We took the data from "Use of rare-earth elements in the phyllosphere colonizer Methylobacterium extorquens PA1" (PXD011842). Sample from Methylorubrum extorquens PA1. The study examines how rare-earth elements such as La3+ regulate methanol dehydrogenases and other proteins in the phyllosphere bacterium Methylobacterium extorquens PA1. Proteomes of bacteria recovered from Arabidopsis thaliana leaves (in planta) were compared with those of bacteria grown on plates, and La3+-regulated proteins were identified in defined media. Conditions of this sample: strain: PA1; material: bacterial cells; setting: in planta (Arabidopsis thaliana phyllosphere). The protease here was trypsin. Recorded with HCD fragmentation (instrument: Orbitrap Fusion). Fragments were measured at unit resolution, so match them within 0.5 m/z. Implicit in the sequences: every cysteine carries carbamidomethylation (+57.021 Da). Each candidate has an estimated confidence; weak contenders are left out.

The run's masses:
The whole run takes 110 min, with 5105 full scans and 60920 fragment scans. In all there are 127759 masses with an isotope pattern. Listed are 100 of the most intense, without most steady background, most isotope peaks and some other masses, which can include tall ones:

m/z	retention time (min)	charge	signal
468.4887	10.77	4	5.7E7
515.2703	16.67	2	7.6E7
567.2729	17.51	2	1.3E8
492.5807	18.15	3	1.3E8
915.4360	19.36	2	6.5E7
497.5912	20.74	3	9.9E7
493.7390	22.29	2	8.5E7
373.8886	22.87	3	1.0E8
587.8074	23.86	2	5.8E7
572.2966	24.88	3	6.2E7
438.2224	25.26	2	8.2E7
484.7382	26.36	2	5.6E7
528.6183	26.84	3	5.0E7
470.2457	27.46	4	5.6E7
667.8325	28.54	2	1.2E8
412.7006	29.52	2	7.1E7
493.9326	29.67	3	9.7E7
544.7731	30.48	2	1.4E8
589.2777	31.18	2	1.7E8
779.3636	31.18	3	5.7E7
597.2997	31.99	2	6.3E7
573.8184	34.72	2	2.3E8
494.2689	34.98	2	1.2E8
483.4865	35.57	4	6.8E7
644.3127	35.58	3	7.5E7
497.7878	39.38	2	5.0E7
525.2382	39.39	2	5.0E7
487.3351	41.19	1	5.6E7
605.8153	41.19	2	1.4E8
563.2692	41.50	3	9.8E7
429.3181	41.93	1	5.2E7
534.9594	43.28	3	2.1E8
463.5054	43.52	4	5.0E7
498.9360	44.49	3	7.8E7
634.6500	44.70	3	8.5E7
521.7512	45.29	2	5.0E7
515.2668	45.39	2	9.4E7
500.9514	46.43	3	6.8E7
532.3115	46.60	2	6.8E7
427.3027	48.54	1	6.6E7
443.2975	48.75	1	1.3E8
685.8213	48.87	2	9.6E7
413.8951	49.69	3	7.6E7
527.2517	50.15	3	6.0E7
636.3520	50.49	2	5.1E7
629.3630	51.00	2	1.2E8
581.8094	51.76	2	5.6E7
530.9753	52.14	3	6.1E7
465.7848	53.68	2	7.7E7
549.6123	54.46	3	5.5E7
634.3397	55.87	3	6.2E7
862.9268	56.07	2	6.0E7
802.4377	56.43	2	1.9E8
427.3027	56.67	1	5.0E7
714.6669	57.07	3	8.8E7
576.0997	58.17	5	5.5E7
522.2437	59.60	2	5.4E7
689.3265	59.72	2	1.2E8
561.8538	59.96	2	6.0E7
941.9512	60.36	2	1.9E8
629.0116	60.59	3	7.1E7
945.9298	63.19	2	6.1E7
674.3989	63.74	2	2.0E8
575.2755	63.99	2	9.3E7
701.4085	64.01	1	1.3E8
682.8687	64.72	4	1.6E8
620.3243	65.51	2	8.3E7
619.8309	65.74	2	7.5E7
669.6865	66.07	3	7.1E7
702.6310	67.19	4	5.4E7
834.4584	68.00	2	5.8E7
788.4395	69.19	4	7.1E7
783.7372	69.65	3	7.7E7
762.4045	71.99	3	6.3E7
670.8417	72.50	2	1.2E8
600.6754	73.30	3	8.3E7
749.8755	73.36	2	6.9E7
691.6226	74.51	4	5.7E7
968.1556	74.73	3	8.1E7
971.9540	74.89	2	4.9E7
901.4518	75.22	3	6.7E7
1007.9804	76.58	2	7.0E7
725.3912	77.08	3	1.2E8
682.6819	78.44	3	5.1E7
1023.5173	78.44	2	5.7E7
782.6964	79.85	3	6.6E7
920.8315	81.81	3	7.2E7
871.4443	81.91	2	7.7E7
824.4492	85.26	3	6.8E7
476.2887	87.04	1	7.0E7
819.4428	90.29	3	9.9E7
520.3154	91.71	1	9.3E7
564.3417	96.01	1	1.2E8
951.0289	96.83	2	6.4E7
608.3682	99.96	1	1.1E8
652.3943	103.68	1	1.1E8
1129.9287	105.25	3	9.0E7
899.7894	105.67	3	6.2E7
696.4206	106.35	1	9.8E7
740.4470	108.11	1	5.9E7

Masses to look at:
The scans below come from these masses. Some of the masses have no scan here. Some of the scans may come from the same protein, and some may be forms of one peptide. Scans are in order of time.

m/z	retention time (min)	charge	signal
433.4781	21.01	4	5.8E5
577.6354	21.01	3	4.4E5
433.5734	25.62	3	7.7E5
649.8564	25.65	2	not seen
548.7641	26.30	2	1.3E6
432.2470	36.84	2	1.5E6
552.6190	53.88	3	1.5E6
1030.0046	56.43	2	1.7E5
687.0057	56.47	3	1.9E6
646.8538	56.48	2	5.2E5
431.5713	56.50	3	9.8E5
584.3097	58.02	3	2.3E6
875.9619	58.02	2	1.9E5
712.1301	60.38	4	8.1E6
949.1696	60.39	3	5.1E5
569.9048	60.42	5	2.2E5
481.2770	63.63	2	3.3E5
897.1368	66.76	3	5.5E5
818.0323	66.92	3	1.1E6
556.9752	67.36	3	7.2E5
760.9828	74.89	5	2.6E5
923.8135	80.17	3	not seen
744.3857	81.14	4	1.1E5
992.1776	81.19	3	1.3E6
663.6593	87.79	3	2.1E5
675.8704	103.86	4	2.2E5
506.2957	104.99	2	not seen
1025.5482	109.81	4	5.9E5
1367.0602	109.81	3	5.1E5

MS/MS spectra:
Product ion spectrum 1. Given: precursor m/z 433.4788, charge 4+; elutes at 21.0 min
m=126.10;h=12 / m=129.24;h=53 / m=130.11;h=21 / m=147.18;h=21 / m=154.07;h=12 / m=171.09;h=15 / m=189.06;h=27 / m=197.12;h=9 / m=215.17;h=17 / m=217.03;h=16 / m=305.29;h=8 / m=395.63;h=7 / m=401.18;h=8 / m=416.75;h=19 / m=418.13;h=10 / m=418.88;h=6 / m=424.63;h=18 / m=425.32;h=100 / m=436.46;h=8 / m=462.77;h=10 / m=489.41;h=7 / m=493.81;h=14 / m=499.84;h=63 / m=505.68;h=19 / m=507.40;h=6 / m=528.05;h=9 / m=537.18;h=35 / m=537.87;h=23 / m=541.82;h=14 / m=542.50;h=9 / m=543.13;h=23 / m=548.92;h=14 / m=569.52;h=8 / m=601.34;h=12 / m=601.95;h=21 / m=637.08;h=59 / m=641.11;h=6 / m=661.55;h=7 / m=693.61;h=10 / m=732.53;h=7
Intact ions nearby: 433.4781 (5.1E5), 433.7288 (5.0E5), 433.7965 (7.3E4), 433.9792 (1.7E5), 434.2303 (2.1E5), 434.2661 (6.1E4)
Fragment annotation: 147.18 is y1, 305.29 is y3, 489.41 is y5, 436.46 is y8++, 493.81 is y9++, 537.18 is y10++, 637.08 is y12++, 425.32 is y12+++, 693.61 is y13++, 462.77 is y13+++, 217.03 is b2, 129.24 is y1-H2O, 499.84 is b9-H2O++ or y14-H2O+++, 505.68 is y14+++ or b14+++, 601.34 is y11++ or y6-NH3
Likeliest peptide: SEEIAKSDRPELASAK (prob. 0.99)
Protein: Electron transfer flavoprotein subunit alpha (Mchl_1823, B7KV15, Methylorubrum extorquens)

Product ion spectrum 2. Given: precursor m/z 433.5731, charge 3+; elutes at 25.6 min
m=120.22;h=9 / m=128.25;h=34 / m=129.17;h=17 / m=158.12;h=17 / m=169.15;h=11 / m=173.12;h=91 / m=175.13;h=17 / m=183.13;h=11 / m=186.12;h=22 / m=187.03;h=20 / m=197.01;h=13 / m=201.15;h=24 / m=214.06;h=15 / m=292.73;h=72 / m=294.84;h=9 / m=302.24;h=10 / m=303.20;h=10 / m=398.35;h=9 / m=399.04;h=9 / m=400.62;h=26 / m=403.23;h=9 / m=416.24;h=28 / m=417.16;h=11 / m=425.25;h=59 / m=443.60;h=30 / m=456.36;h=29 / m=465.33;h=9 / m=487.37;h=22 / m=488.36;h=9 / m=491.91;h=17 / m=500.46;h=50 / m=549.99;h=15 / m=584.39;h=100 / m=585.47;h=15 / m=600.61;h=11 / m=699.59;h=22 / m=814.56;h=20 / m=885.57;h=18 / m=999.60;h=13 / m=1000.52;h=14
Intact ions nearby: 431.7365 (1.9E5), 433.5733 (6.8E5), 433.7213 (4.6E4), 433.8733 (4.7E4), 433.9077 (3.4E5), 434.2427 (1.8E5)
Fragment annotation: 416.24 is y3, 487.37 is y4, 584.39 is y5, 292.73 is y5++, 699.59 is y6, 814.56 is y7, 885.57 is y8, 443.60 is y8++, 999.60 is y9, 500.46 is y9++, 549.99 is y10++, 600.61 is y11++, 201.15 is b2, 183.13 is b2-H2O, 173.12 is a2, 417.16 is y3 iso1, 488.36 is y4 iso1, 585.47 is y5 iso1
Likeliest peptide: VTVNADDPALRK (prob. 0.99)
Protein: Glycine--tRNA ligase beta subunit (glyS, B7KUK7, Methylorubrum extorquens)

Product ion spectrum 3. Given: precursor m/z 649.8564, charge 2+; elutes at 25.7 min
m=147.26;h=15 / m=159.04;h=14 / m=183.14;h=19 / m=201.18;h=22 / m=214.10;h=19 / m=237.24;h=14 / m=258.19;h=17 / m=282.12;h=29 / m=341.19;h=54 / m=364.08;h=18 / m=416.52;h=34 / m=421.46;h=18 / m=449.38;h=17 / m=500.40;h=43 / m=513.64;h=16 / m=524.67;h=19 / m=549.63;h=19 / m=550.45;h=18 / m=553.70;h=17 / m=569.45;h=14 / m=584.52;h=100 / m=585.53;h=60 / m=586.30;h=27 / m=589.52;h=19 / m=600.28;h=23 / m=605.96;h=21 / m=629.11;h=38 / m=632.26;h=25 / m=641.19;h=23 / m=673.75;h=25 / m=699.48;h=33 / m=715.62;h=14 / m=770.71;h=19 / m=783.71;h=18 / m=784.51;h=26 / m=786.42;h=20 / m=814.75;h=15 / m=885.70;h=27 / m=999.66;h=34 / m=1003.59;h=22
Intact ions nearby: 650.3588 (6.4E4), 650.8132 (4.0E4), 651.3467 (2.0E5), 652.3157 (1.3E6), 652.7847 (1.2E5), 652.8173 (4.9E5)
The same neutral mass as scan 2, at another charge and at about the same time. The peaks in common include that scan's b2, y3, y5, y6, y7, y8, y9 and y9++.
Fragment annotation: 147.26 is y1, 416.52 is y3, 584.52 is y5, 699.48 is y6, 814.75 is y7, 885.70 is y8, 999.66 is y9, 500.40 is y9++, 201.18 is b2, 600.28 is b6, 715.62 is b7, 183.14 is b2-H2O, 282.12 is b3-H2O, 784.51 is a8, 641.19 is prec-H2O++
Likeliest peptide: VTVNADDPALRK (prob. 0.99)
Protein: Glycine--tRNA ligase beta subunit (glyS, B7KUK7, Methylorubrum extorquens)

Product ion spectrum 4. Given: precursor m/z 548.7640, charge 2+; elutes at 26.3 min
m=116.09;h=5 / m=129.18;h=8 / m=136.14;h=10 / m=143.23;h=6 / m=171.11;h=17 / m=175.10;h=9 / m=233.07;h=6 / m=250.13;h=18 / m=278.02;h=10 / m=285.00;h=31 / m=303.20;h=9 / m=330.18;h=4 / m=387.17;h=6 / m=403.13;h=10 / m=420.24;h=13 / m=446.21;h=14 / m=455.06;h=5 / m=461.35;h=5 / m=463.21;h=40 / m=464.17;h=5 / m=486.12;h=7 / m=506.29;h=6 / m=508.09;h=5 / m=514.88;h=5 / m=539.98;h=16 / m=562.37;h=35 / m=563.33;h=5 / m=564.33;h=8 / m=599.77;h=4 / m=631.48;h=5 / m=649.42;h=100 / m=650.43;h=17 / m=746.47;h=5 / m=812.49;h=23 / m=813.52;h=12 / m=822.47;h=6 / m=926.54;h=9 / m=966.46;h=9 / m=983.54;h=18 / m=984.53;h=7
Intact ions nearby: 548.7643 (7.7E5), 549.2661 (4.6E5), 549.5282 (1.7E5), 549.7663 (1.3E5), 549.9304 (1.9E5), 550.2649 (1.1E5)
Fragment annotation: 175.10 is y1, 303.20 is y2, 463.21 is y3, 562.37 is y4, 649.42 is y5, 812.49 is y6, 926.54 is y7, 983.54 is y8, 171.11 is b2, 285.00 is b3, 446.21 is y3-NH3, 631.48 is y5-H2O, 966.46 is y8-NH3, 143.23 is a2, 420.24 is a4, 539.98 is prec-H2O++, 136.14 is Imm-Y, 464.17 is y3 iso1, 563.33 is y4 iso1, 650.43 is y5 iso1, 813.52 is y6 iso1, 984.53 is y8 iso1
Likeliest peptide: LGNYSVCQR (prob. 0.99)
Protein: Glutathione-dependent formaldehyde dehydrogenase (BK022_08700, A0A1S1P1W9, Methylorubrum extorquens)

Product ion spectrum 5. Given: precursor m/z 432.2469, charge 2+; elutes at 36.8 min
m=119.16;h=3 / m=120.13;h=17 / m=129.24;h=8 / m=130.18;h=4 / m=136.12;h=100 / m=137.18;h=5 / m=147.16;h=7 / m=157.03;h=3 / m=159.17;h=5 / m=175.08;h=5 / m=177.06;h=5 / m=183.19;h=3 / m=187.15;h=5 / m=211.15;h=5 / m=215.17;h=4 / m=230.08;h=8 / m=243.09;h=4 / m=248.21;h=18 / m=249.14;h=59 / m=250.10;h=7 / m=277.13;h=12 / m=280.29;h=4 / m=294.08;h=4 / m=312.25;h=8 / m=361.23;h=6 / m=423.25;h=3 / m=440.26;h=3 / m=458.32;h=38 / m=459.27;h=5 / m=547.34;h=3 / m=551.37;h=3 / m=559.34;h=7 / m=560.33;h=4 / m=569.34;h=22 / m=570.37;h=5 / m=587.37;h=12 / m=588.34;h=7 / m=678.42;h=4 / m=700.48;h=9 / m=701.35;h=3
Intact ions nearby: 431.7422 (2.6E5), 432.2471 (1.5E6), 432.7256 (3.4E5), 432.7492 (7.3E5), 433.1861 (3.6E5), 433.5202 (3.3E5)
Fragment annotation: 147.16 is y1, 248.21 is y2, 361.23 is y3, 458.32 is y4, 587.37 is y5, 700.48 is y6, 277.13 is b2, 129.24 is y1-H2O, 440.26 is y4-H2O, 569.34 is y5-H2O, 249.14 is a2, 230.08 is y4++ or y2-H2O, 423.25 is prec-H2O++, 459.27 is y4 iso1, 701.35 is y6 iso1
Likeliest peptide: YLEPLTK (prob. 0.99)
Protein: Glutathione-dependent formaldehyde dehydrogenase (BK022_08700, A0A1S1P1W9, Methylorubrum extorquens)

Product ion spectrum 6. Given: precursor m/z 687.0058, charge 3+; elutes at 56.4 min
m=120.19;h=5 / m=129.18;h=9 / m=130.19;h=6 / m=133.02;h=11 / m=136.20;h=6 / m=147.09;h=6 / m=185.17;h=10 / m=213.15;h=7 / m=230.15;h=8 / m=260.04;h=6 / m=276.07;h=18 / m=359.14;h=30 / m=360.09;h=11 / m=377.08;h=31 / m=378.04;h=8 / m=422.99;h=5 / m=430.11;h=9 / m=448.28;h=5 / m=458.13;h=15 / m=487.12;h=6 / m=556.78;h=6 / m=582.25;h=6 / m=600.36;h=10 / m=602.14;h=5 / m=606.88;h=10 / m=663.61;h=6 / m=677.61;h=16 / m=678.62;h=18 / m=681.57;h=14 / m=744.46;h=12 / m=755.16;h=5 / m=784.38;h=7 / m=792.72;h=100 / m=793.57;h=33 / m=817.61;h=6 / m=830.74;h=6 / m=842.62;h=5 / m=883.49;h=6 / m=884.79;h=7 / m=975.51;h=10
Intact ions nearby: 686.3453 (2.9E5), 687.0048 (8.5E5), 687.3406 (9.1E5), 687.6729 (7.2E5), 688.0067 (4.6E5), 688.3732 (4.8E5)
Fragment annotation: 147.09 is y1, 260.04 is y2, 792.72 is y14++, 276.07 is b2, 377.08 is b3, 129.18 is y1-H2O, 677.61 is y12-H2O++, 883.49 is y16-H2O++, 133.02 is a1, 359.14 is y9+++ or b3-H2O, 458.13 is b4-H2O or y12+++, 378.04 is b3 iso1
Likeliest peptide: CDTVPDPSIEDSRDVIIK (prob. 0.90)
Protein: Glutathione-dependent formaldehyde dehydrogenase (BK022_08700, A0A1S1P1W9, Methylorubrum extorquens)

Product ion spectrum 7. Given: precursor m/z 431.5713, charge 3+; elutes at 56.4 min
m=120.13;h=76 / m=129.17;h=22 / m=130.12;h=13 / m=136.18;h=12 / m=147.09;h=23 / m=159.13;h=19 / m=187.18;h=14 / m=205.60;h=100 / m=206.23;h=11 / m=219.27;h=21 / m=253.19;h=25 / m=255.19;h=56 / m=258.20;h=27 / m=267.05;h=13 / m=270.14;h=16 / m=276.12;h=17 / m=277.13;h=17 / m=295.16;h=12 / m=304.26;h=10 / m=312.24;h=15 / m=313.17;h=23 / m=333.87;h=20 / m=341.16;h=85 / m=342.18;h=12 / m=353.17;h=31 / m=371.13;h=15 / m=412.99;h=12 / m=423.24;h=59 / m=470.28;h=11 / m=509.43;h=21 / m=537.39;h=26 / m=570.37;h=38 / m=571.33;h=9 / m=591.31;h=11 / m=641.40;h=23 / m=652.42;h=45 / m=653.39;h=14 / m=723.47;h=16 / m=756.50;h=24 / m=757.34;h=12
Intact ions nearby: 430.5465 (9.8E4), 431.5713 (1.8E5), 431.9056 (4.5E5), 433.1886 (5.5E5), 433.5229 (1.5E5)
Fragment annotation: 147.09 is y1, 276.12 is y2, 423.24 is y3, 570.37 is y4, 641.40 is y5, 756.50 is y6, 270.14 is b2, 341.16 is b3, 537.39 is b5, 652.42 is b6, 723.47 is b7, 509.43 is b9++, 129.17 is y1-H2O, 258.20 is y2-H2O, 253.19 is b2-NH3, 353.17 is b7-H2O++, 120.13 is Imm-F, 571.33 is y4 iso1, 653.39 is b6 iso1, 757.34 is y6 iso1
Likeliest peptide: LRAPVDAFFEK (prob. 0.99)
Protein: Glycine--tRNA ligase beta subunit (glyS, B7KUK7, Methylorubrum extorquens)

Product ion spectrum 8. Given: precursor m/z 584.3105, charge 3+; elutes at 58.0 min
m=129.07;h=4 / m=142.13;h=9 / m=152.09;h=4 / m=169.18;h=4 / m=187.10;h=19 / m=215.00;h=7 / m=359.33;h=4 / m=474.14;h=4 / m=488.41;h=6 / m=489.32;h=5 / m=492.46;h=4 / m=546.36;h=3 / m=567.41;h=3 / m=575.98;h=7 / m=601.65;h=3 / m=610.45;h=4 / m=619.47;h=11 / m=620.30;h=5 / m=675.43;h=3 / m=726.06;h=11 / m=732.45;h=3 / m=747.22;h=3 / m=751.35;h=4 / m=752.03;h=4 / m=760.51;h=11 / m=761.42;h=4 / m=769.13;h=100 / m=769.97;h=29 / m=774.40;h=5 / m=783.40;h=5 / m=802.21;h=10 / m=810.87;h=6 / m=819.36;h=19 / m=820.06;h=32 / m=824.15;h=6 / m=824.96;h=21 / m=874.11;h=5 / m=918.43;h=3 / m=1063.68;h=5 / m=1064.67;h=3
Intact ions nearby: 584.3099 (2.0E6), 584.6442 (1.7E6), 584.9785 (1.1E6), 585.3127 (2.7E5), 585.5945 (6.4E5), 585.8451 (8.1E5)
Fragment annotation: 359.33 is y3, 488.41 is y4, 619.47 is y5, 1063.68 is y9, 610.45 is y10++, 769.13 is y13++, 819.36 is y14++, 187.10 is a2, 620.30 is y5 iso1, 1064.67 is y9 iso1
Likeliest peptide: LTSTERPYALMEAIR (prob. 0.99)
Protein: Glutathione-dependent formaldehyde dehydrogenase (BK022_08700, A0A1S1P1W9, Methylorubrum extorquens)

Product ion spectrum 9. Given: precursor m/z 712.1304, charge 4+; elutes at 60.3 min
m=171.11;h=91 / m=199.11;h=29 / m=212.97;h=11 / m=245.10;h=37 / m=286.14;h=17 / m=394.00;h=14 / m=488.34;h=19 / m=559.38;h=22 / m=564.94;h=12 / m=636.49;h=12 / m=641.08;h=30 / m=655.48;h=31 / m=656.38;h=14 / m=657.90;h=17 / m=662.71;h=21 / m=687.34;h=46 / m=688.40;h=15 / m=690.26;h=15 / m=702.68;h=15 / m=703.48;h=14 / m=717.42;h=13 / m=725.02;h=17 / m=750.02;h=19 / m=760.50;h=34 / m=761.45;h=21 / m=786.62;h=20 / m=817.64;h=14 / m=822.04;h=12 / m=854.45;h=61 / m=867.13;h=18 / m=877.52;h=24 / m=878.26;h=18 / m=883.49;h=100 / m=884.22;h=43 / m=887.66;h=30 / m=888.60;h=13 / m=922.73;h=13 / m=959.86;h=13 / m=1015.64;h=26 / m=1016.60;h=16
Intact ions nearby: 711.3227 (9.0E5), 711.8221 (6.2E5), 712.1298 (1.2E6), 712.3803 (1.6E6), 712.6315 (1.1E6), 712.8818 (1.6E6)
Fragment annotation: 488.34 is y5, 245.10 is y5++, 559.38 is y6, 687.34 is y7, 786.62 is y8, 394.00 is y8++, 887.66 is y9, 1015.64 is y10, 750.02 is y21+++, 822.04 is y23+++, 854.45 is y24+++, 883.49 is y25+++, 199.11 is b2, 286.14 is b3, 171.11 is a2, 564.94 is b10++ or y11++, 688.40 is y7 iso1, 888.60 is y9 iso1, 1016.60 is y10 iso1
Likeliest peptide: VVSPDTFERPIYAGNAIQTVQAGAGKR (prob. 0.99)
Protein: Electron transfer flavoprotein subunit alpha (Mchl_1823, B7KV15, Methylorubrum extorquens)

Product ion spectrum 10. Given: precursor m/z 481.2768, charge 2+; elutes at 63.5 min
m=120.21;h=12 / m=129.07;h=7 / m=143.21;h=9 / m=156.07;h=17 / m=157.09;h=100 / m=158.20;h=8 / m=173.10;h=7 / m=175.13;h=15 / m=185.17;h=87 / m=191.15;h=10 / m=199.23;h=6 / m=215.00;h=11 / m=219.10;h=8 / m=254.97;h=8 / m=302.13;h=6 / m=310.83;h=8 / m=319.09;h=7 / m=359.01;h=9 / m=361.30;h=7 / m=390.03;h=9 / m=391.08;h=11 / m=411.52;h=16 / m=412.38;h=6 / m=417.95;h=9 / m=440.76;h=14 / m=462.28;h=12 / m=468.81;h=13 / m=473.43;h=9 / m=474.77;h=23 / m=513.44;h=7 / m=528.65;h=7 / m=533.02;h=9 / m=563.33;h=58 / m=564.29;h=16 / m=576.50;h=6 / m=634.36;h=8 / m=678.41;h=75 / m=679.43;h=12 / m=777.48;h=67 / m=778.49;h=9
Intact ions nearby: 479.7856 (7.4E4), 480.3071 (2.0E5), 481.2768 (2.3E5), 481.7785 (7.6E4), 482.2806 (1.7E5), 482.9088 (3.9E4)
Fragment annotation: 175.13 is y1, 563.33 is y5, 678.41 is y6, 777.48 is y7, 185.17 is b2, 157.09 is a2 or y1-H2O, 120.21 is Imm-F, 564.29 is y5 iso1, 679.43 is y6 iso1, 778.49 is y7 iso1
Likeliest peptide: ALVDGFALR (prob. 0.99)
Protein: Molybdopterin molybdenumtransferase (TK0001_2937, A0A2N9AQF9, Methylorubrum extorquens)

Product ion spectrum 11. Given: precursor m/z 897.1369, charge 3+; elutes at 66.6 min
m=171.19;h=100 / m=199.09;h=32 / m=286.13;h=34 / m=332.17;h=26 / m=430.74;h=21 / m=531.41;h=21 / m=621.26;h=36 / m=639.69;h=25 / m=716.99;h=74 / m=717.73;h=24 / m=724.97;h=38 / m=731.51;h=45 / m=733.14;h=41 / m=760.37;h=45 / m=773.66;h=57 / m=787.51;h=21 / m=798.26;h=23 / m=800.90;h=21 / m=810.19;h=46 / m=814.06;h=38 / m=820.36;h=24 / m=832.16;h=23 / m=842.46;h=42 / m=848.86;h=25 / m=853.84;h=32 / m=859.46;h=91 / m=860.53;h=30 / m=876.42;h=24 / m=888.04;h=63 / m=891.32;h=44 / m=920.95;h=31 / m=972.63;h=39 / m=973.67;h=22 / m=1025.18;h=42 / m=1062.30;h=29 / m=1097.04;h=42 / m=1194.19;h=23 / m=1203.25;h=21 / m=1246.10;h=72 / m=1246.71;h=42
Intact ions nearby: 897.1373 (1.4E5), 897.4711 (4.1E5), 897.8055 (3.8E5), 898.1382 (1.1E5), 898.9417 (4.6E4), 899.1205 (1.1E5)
Compared with scan 9, this peptide measures about 156.10 Da lighter. Recurring here: scan 9's b2 and b3. Moved by the same mass: scan 9's y5 to 332.17 (y4 here), y7 to 531.41 (y6 here), y9 to 731.51 (y8 here), y10 to 859.46 (y9 here).
Fragment annotation: 332.17 is y4, 531.41 is y6, 731.51 is y8, 859.46 is y9, 724.97 is y15++, 1097.04 is y21++, 1246.10 is y24++, 199.09 is b2, 286.13 is b3, 621.26 is b11++, 171.19 is a2, 972.63 is y10 or y19++, 891.32 is prec-H2O+++, 860.53 is y9 iso1
Likeliest peptide: VVSPDTFERPIYAGNAIQTVQAGAGK (prob. 0.90)
Protein: Electron transfer flavoprotein subunit alpha (Mchl_1823, B7KV15, Methylorubrum extorquens)

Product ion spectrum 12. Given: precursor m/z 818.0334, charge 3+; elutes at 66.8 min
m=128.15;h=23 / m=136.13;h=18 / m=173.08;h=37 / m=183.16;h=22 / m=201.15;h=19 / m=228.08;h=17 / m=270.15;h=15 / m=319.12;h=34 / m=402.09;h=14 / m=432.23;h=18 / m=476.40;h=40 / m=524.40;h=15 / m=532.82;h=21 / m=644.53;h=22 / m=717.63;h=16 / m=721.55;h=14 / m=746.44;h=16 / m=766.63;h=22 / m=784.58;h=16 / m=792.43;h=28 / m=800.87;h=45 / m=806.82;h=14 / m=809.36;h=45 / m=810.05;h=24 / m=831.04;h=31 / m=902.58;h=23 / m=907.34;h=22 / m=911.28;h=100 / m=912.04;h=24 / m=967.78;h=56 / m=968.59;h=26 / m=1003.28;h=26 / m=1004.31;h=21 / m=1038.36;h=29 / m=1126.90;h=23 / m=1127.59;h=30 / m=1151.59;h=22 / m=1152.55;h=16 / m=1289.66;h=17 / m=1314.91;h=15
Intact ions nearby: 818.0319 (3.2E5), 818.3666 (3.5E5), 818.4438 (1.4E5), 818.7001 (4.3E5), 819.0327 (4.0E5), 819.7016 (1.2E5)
Fragment annotation: 476.40 is y4, 907.34 is y8, 1038.36 is y9, 1151.59 is y10, 911.28 is y16++, 967.78 is y17++, 1003.28 is y18++, 1126.90 is y20++, 201.15 is b2, 183.16 is b2-H2O, 270.15 is b3-H2O, 173.08 is a2, 792.43 is y7 or b7, 831.04 is y15++ or b15++, 1152.55 is y10 iso1
Likeliest peptide: VTSCAICGSDLHLMDGQMPTMK (prob. 0.99)
Protein: Glutathione-dependent formaldehyde dehydrogenase (BK022_08700, A0A1S1P1W9, Methylorubrum extorquens)

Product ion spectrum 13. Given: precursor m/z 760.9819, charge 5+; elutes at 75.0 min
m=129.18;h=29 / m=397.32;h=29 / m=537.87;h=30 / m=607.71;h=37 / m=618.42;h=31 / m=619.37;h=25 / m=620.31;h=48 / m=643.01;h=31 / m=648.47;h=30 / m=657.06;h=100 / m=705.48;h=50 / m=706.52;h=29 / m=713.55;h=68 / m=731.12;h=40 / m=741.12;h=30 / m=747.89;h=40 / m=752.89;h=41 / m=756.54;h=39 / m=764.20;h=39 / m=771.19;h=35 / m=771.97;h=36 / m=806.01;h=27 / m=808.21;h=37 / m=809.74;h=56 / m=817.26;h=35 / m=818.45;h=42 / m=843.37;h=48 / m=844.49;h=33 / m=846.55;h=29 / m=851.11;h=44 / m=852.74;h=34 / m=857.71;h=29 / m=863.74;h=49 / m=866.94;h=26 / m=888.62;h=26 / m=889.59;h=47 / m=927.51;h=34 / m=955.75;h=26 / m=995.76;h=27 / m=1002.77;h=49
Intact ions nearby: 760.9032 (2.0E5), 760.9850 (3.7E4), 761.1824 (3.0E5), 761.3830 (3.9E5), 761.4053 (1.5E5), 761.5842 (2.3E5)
Fragment annotation: 618.42 is y5, 705.48 is y6, 818.45 is y7, 764.20 is y15++, 863.74 is y25+++, 657.06 is b13++, 713.55 is b14++, 771.19 is b15++, 851.11 is b16++, 129.18 is y1-H2O, 706.52 is y6 iso1
Likeliest peptide: IKEISRGEGADGVIDCVGMEASAGHGLSSVISTLQEK (prob. 0.90)
Protein: Glutathione-dependent formaldehyde dehydrogenase (BK022_08700, A0A1S1P1W9, Methylorubrum extorquens)

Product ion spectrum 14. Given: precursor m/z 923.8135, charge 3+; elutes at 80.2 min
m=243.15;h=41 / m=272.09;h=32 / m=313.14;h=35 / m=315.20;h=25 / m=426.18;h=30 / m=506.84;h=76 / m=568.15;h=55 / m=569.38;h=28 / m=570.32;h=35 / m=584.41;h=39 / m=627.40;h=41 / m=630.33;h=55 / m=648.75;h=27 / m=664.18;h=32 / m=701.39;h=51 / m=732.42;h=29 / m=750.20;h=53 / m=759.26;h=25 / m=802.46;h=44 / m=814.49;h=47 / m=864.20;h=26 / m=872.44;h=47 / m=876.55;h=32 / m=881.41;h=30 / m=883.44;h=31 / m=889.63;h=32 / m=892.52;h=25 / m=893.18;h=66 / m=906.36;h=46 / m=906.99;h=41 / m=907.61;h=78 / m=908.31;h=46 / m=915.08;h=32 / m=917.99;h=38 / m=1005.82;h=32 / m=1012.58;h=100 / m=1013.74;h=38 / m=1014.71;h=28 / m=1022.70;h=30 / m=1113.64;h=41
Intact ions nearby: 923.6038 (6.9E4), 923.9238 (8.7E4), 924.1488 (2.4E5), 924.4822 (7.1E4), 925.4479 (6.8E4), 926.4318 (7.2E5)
Fragment annotation: 272.09 is y2, 630.33 is y6, 802.46 is y8, 1113.64 is y11, 243.15 is b2, 814.49 is b8, 664.18 is b14++, 506.84 is y10++ or b10++, 1012.58 is y10 or b10, 917.99 is prec-H2O+++
Likeliest peptide: EILACGVAPTGSVATGTATPIATGGMIPR (prob. 0.90)
Protein: Molybdopterin molybdenumtransferase (TK0001_2937, A0A2N9AQF9, Methylorubrum extorquens)

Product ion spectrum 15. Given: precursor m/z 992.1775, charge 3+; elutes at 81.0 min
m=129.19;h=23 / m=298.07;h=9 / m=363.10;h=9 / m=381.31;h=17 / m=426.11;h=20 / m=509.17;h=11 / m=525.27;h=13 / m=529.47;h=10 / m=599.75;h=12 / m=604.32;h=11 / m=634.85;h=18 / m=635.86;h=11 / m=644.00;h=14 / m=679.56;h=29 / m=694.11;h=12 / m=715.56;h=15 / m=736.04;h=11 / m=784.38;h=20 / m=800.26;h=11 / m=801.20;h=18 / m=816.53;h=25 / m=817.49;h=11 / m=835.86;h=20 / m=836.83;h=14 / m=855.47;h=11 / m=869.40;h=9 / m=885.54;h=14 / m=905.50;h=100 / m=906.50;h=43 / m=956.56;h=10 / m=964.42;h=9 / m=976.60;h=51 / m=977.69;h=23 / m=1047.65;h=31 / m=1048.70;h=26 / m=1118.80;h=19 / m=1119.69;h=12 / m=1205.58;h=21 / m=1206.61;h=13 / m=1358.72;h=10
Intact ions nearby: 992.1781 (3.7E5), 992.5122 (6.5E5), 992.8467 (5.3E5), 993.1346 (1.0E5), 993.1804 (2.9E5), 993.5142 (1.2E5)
Fragment annotation: 381.31 is y3, 905.50 is y9, 976.60 is y10, 1047.65 is y11, 1118.80 is y12, 1205.58 is y13, 816.53 is b8, 529.47 is b11++, 644.00 is b14++, 679.56 is b15++, 736.04 is b16++, 964.42 is b21++, 129.19 is y1-H2O, 1358.72 is y15-NH3, 885.54 is b19++ or a9, 817.49 is b8 iso1, 906.50 is y9 iso1, 977.69 is y10 iso1, 1048.70 is y11 iso1, 1119.69 is y12 iso1, 1206.61 is y13 iso1
Likeliest peptide: TAAFKPAEPGSASAAIEAVSAAAPDALGAAYK (prob. 0.90)
Protein: Electron transfer flavoprotein subunit alpha (Mchl_1823, B7KV15, Methylorubrum extorquens)

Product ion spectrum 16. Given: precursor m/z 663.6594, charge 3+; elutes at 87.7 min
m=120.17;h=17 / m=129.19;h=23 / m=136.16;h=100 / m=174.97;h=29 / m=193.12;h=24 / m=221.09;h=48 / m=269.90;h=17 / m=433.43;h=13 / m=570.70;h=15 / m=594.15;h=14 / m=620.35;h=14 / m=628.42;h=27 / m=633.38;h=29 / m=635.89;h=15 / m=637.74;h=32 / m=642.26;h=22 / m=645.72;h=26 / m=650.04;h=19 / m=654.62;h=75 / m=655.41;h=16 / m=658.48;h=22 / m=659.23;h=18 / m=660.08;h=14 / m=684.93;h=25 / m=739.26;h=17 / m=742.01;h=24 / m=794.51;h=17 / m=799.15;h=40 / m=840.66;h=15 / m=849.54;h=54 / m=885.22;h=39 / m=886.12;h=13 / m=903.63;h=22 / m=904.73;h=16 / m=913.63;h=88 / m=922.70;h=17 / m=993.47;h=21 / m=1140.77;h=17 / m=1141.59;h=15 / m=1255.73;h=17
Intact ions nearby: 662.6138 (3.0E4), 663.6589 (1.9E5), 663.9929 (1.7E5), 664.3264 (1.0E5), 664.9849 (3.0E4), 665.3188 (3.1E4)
Fragment annotation: 174.97 is y1, 794.51 is y6, 922.70 is y7, 993.47 is y8, 1140.77 is y9, 570.70 is y9++, 1255.73 is y10, 628.42 is y10++, 684.93 is y11++, 799.15 is y13++, 885.22 is y15++, 913.63 is y16++, 221.09 is b2, 840.66 is y14-H2O++, 193.12 is a2, 849.54 is y14++ or b8, 120.17 is Imm-F, 136.16 is Imm-Y, 1141.59 is y9 iso1
Likeliest peptide: YGATDIIDFAKEDVFER (prob. 0.99)
Protein: Glutathione-dependent formaldehyde dehydrogenase (BK022_08700, A0A1S1P1W9, Methylorubrum extorquens)

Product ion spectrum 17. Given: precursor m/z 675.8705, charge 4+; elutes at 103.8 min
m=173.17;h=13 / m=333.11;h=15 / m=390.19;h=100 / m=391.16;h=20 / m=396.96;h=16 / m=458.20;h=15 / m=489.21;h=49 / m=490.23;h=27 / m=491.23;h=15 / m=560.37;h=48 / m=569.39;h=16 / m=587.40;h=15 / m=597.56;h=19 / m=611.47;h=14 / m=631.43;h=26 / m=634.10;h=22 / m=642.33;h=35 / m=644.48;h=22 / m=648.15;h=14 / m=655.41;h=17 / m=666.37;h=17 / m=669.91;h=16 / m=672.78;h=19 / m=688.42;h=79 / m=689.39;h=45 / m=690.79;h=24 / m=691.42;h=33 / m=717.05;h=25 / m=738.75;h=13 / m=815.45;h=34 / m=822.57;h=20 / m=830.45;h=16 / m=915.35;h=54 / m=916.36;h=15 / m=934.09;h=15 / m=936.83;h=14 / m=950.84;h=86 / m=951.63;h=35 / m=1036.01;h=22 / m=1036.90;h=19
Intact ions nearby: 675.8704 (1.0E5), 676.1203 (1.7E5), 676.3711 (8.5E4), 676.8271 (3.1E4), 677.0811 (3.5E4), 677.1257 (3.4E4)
Fragment annotation: 333.11 is y3, 390.19 is y4, 489.21 is y5, 560.37 is y6, 631.43 is y7, 688.42 is y8, 815.45 is y24+++, 717.05 is b13++, 915.35 is b17++, 950.84 is b18++, 1036.01 is b20++, 655.41 is b7-H2O, 173.17 is a2, 391.16 is y4 iso1, 689.39 is y8 iso1
Likeliest peptide: SLGSAEKFKELIEPLADALGAAVGASR (prob. 0.90)
Protein: Electron transfer flavoprotein subunit alpha (Mchl_1823, B7KV15, Methylorubrum extorquens)

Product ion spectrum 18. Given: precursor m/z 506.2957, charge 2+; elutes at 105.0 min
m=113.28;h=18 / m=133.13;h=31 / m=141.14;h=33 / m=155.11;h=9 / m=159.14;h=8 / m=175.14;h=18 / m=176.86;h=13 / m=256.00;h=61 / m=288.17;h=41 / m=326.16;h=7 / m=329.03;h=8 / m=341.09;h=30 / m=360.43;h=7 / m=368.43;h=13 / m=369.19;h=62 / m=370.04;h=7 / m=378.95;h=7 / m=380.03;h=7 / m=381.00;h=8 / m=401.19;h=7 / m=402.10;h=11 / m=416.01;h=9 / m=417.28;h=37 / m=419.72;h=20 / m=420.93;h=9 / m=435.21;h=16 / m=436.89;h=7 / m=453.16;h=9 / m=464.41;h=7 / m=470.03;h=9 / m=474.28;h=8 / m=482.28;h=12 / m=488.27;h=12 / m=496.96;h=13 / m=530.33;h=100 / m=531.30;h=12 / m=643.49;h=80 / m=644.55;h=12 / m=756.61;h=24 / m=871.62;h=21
Fragment annotation: 175.14 is y1, 288.17 is y2, 417.28 is y3, 530.33 is y4, 643.49 is y5, 756.61 is y6, 378.95 is y6++, 871.62 is y7, 141.14 is b1, 256.00 is b2, 369.19 is b3, 482.28 is b4, 464.41 is b4-H2O, 341.09 is a3, 370.04 is b3 iso1, 531.30 is y4 iso1, 644.55 is y5 iso1
Likeliest peptide: (+43.01)-PDLLLELR (prob. 0.90)
Protein: Glycine--tRNA ligase beta subunit (glyS, B7KUK7, Methylorubrum extorquens)

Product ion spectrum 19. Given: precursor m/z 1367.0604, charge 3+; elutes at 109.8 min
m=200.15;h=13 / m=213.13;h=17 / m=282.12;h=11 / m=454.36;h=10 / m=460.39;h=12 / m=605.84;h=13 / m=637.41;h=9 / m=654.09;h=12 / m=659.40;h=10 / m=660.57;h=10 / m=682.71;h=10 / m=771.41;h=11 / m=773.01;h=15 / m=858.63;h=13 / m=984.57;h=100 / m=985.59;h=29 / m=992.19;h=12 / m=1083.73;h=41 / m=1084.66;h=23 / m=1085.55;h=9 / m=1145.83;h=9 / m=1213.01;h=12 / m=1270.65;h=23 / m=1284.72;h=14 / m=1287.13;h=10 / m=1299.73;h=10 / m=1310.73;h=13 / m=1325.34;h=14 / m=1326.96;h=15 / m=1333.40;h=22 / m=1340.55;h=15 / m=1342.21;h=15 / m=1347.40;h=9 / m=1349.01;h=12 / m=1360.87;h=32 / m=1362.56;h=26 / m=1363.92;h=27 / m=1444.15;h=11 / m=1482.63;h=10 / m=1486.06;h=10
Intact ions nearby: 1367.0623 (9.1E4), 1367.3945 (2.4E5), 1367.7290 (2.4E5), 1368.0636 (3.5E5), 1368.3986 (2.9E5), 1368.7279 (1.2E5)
Fragment annotation: 460.39 is y4, 659.40 is y6, 984.57 is y9, 1310.73 is y12, 1145.83 is y21++, 213.13 is b2, 200.15 is y2-H2O, 454.36 is a5, 1083.73 is y10 or b10, 1360.87 is prec-H2O+++, 985.59 is y9 iso1
Likeliest peptide: VIVAVNKDEDAPIFQVADYGLVGDLFQVVPDLQAEIAK (prob. 0.60); alternatively something unlisted (prob. 0.40)
Protein: Electron transfer flavoprotein subunit alpha (Mchl_1823, B7KV15, Methylorubrum extorquens), if the peptide is right

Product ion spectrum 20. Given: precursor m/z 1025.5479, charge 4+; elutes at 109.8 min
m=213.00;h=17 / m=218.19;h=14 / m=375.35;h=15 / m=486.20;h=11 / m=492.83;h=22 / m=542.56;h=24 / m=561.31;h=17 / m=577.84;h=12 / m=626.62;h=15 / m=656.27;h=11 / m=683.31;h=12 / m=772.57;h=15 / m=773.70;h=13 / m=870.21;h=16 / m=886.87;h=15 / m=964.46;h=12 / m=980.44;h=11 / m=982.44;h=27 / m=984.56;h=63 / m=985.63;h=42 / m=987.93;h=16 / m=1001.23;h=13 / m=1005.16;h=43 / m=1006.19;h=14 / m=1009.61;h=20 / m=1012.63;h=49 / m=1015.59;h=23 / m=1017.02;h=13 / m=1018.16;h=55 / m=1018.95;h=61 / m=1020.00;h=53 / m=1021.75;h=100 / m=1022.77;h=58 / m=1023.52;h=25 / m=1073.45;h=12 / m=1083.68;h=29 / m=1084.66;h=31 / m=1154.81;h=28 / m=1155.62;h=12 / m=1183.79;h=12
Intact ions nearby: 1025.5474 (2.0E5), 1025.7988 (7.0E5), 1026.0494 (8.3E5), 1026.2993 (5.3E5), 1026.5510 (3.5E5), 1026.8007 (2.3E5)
Fragment annotation: 218.19 is y2, 772.57 is y7, 984.56 is y9, 492.83 is y9++, 1154.81 is b11, 577.84 is b11++, 626.62 is b12++, 870.21 is b16++, 1073.45 is b20++, 542.56 is b10++ or y10++, 1083.68 is y10 or b10, 985.63 is y9 iso1, 1155.62 is b11 iso1
Likeliest peptide: VIVAVNKDEDAPIFQVADYGLVGDLFQVVPDLQAEIAK (prob. 0.90)
Protein: Electron transfer flavoprotein subunit alpha (Mchl_1823, B7KV15, Methylorubrum extorquens)

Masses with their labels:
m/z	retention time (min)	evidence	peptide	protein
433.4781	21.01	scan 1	SEEIAKSDRPELASAK	Electron transfer flavoprotein subunit alpha (B7KV15)
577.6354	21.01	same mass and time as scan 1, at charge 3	SEEIAKSDRPELASAK	Electron transfer flavoprotein subunit alpha (B7KV15)
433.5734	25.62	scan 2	VTVNADDPALRK	glyS
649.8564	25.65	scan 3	VTVNADDPALRK	glyS
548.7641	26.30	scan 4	LGNYSVCQR	Glutathione-dependent formaldehyde dehydrogenase (A0A1S1P1W9)
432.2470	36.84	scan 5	YLEPLTK	Glutathione-dependent formaldehyde dehydrogenase (A0A1S1P1W9)
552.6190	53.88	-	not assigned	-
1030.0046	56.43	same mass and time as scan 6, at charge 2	CDTVPDPSIEDSRDVIIK	Glutathione-dependent formaldehyde dehydrogenase (A0A1S1P1W9)
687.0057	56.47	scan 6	CDTVPDPSIEDSRDVIIK	Glutathione-dependent formaldehyde dehydrogenase (A0A1S1P1W9)
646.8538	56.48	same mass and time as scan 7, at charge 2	LRAPVDAFFEK	glyS
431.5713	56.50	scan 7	LRAPVDAFFEK	glyS
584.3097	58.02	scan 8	LTSTERPYALMEAIR	Glutathione-dependent formaldehyde dehydrogenase (A0A1S1P1W9)
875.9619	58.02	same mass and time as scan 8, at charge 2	LTSTERPYALMEAIR	Glutathione-dependent formaldehyde dehydrogenase (A0A1S1P1W9)
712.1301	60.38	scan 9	VVSPDTFERPIYAGNAIQTVQAGAGKR	Electron transfer flavoprotein subunit alpha (B7KV15)
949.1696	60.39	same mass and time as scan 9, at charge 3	VVSPDTFERPIYAGNAIQTVQAGAGKR	Electron transfer flavoprotein subunit alpha (B7KV15)
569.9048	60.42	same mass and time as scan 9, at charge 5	VVSPDTFERPIYAGNAIQTVQAGAGKR	Electron transfer flavoprotein subunit alpha (B7KV15)
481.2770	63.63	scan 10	ALVDGFALR	Molybdopterin molybdenumtransferase (A0A2N9AQF9)
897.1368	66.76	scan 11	VVSPDTFERPIYAGNAIQTVQAGAGK	Electron transfer flavoprotein subunit alpha (B7KV15)
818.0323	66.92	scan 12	VTSCAICGSDLHLMDGQMPTMK	Glutathione-dependent formaldehyde dehydrogenase (A0A1S1P1W9)
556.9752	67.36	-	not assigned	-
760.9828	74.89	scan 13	IKEISRGEGADGVIDCVGMEASAGHGLSSVISTLQEK	Glutathione-dependent formaldehyde dehydrogenase (A0A1S1P1W9)
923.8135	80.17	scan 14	EILACGVAPTGSVATGTATPIATGGMIPR	Molybdopterin molybdenumtransferase (A0A2N9AQF9)
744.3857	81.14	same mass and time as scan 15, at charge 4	TAAFKPAEPGSASAAIEAVSAAAPDALGAAYK	Electron transfer flavoprotein subunit alpha (B7KV15)
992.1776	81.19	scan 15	TAAFKPAEPGSASAAIEAVSAAAPDALGAAYK	Electron transfer flavoprotein subunit alpha (B7KV15)
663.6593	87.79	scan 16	YGATDIIDFAKEDVFER	Glutathione-dependent formaldehyde dehydrogenase (A0A1S1P1W9)
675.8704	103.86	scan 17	SLGSAEKFKELIEPLADALGAAVGASR	Electron transfer flavoprotein subunit alpha (B7KV15)
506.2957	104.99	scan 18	(+43.01)-PDLLLELR	glyS
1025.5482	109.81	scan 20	VIVAVNKDEDAPIFQVADYGLVGDLFQVVPDLQAEIAK	Electron transfer flavoprotein subunit alpha (B7KV15)
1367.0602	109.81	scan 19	VIVAVNKDEDAPIFQVADYGLVGDLFQVVPDLQAEIAK (uncertain)	Electron transfer flavoprotein subunit alpha (B7KV15), if the peptide is right

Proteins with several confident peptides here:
- Scans 1, 9, 11, 15, 17 and 20: 6 peptides of Electron transfer flavoprotein subunit alpha (Mchl_1823, B7KV15, Methylorubrum extorquens). These scans cover residues 117-143, 149-196, 204-230 and 276-313 of its 317 residues. Scan 19 may belong here too.
- Scans 2, 3, 7 and 18: 3 peptides of Glycine--tRNA ligase beta subunit (glyS, B7KUK7, Methylorubrum extorquens). These scans cover residues 2-9 and 650-672 of its 696 residues.
- Scans 4, 5, 6, 8, 12, 13 and 16: 7 peptides of Glutathione-dependent formaldehyde dehydrogenase (BK022_08700, A0A1S1P1W9, Methylorubrum extorquens). These scans cover residues 14-53, 98-106, 229-297 and 339-345 of its 390 residues.
- Scans 10 and 14: 2 peptides of Molybdopterin molybdenumtransferase (TK0001_2937, A0A2N9AQF9, Methylorubrum extorquens). These scans cover residues 75-83 and 103-131 of its 658 residues.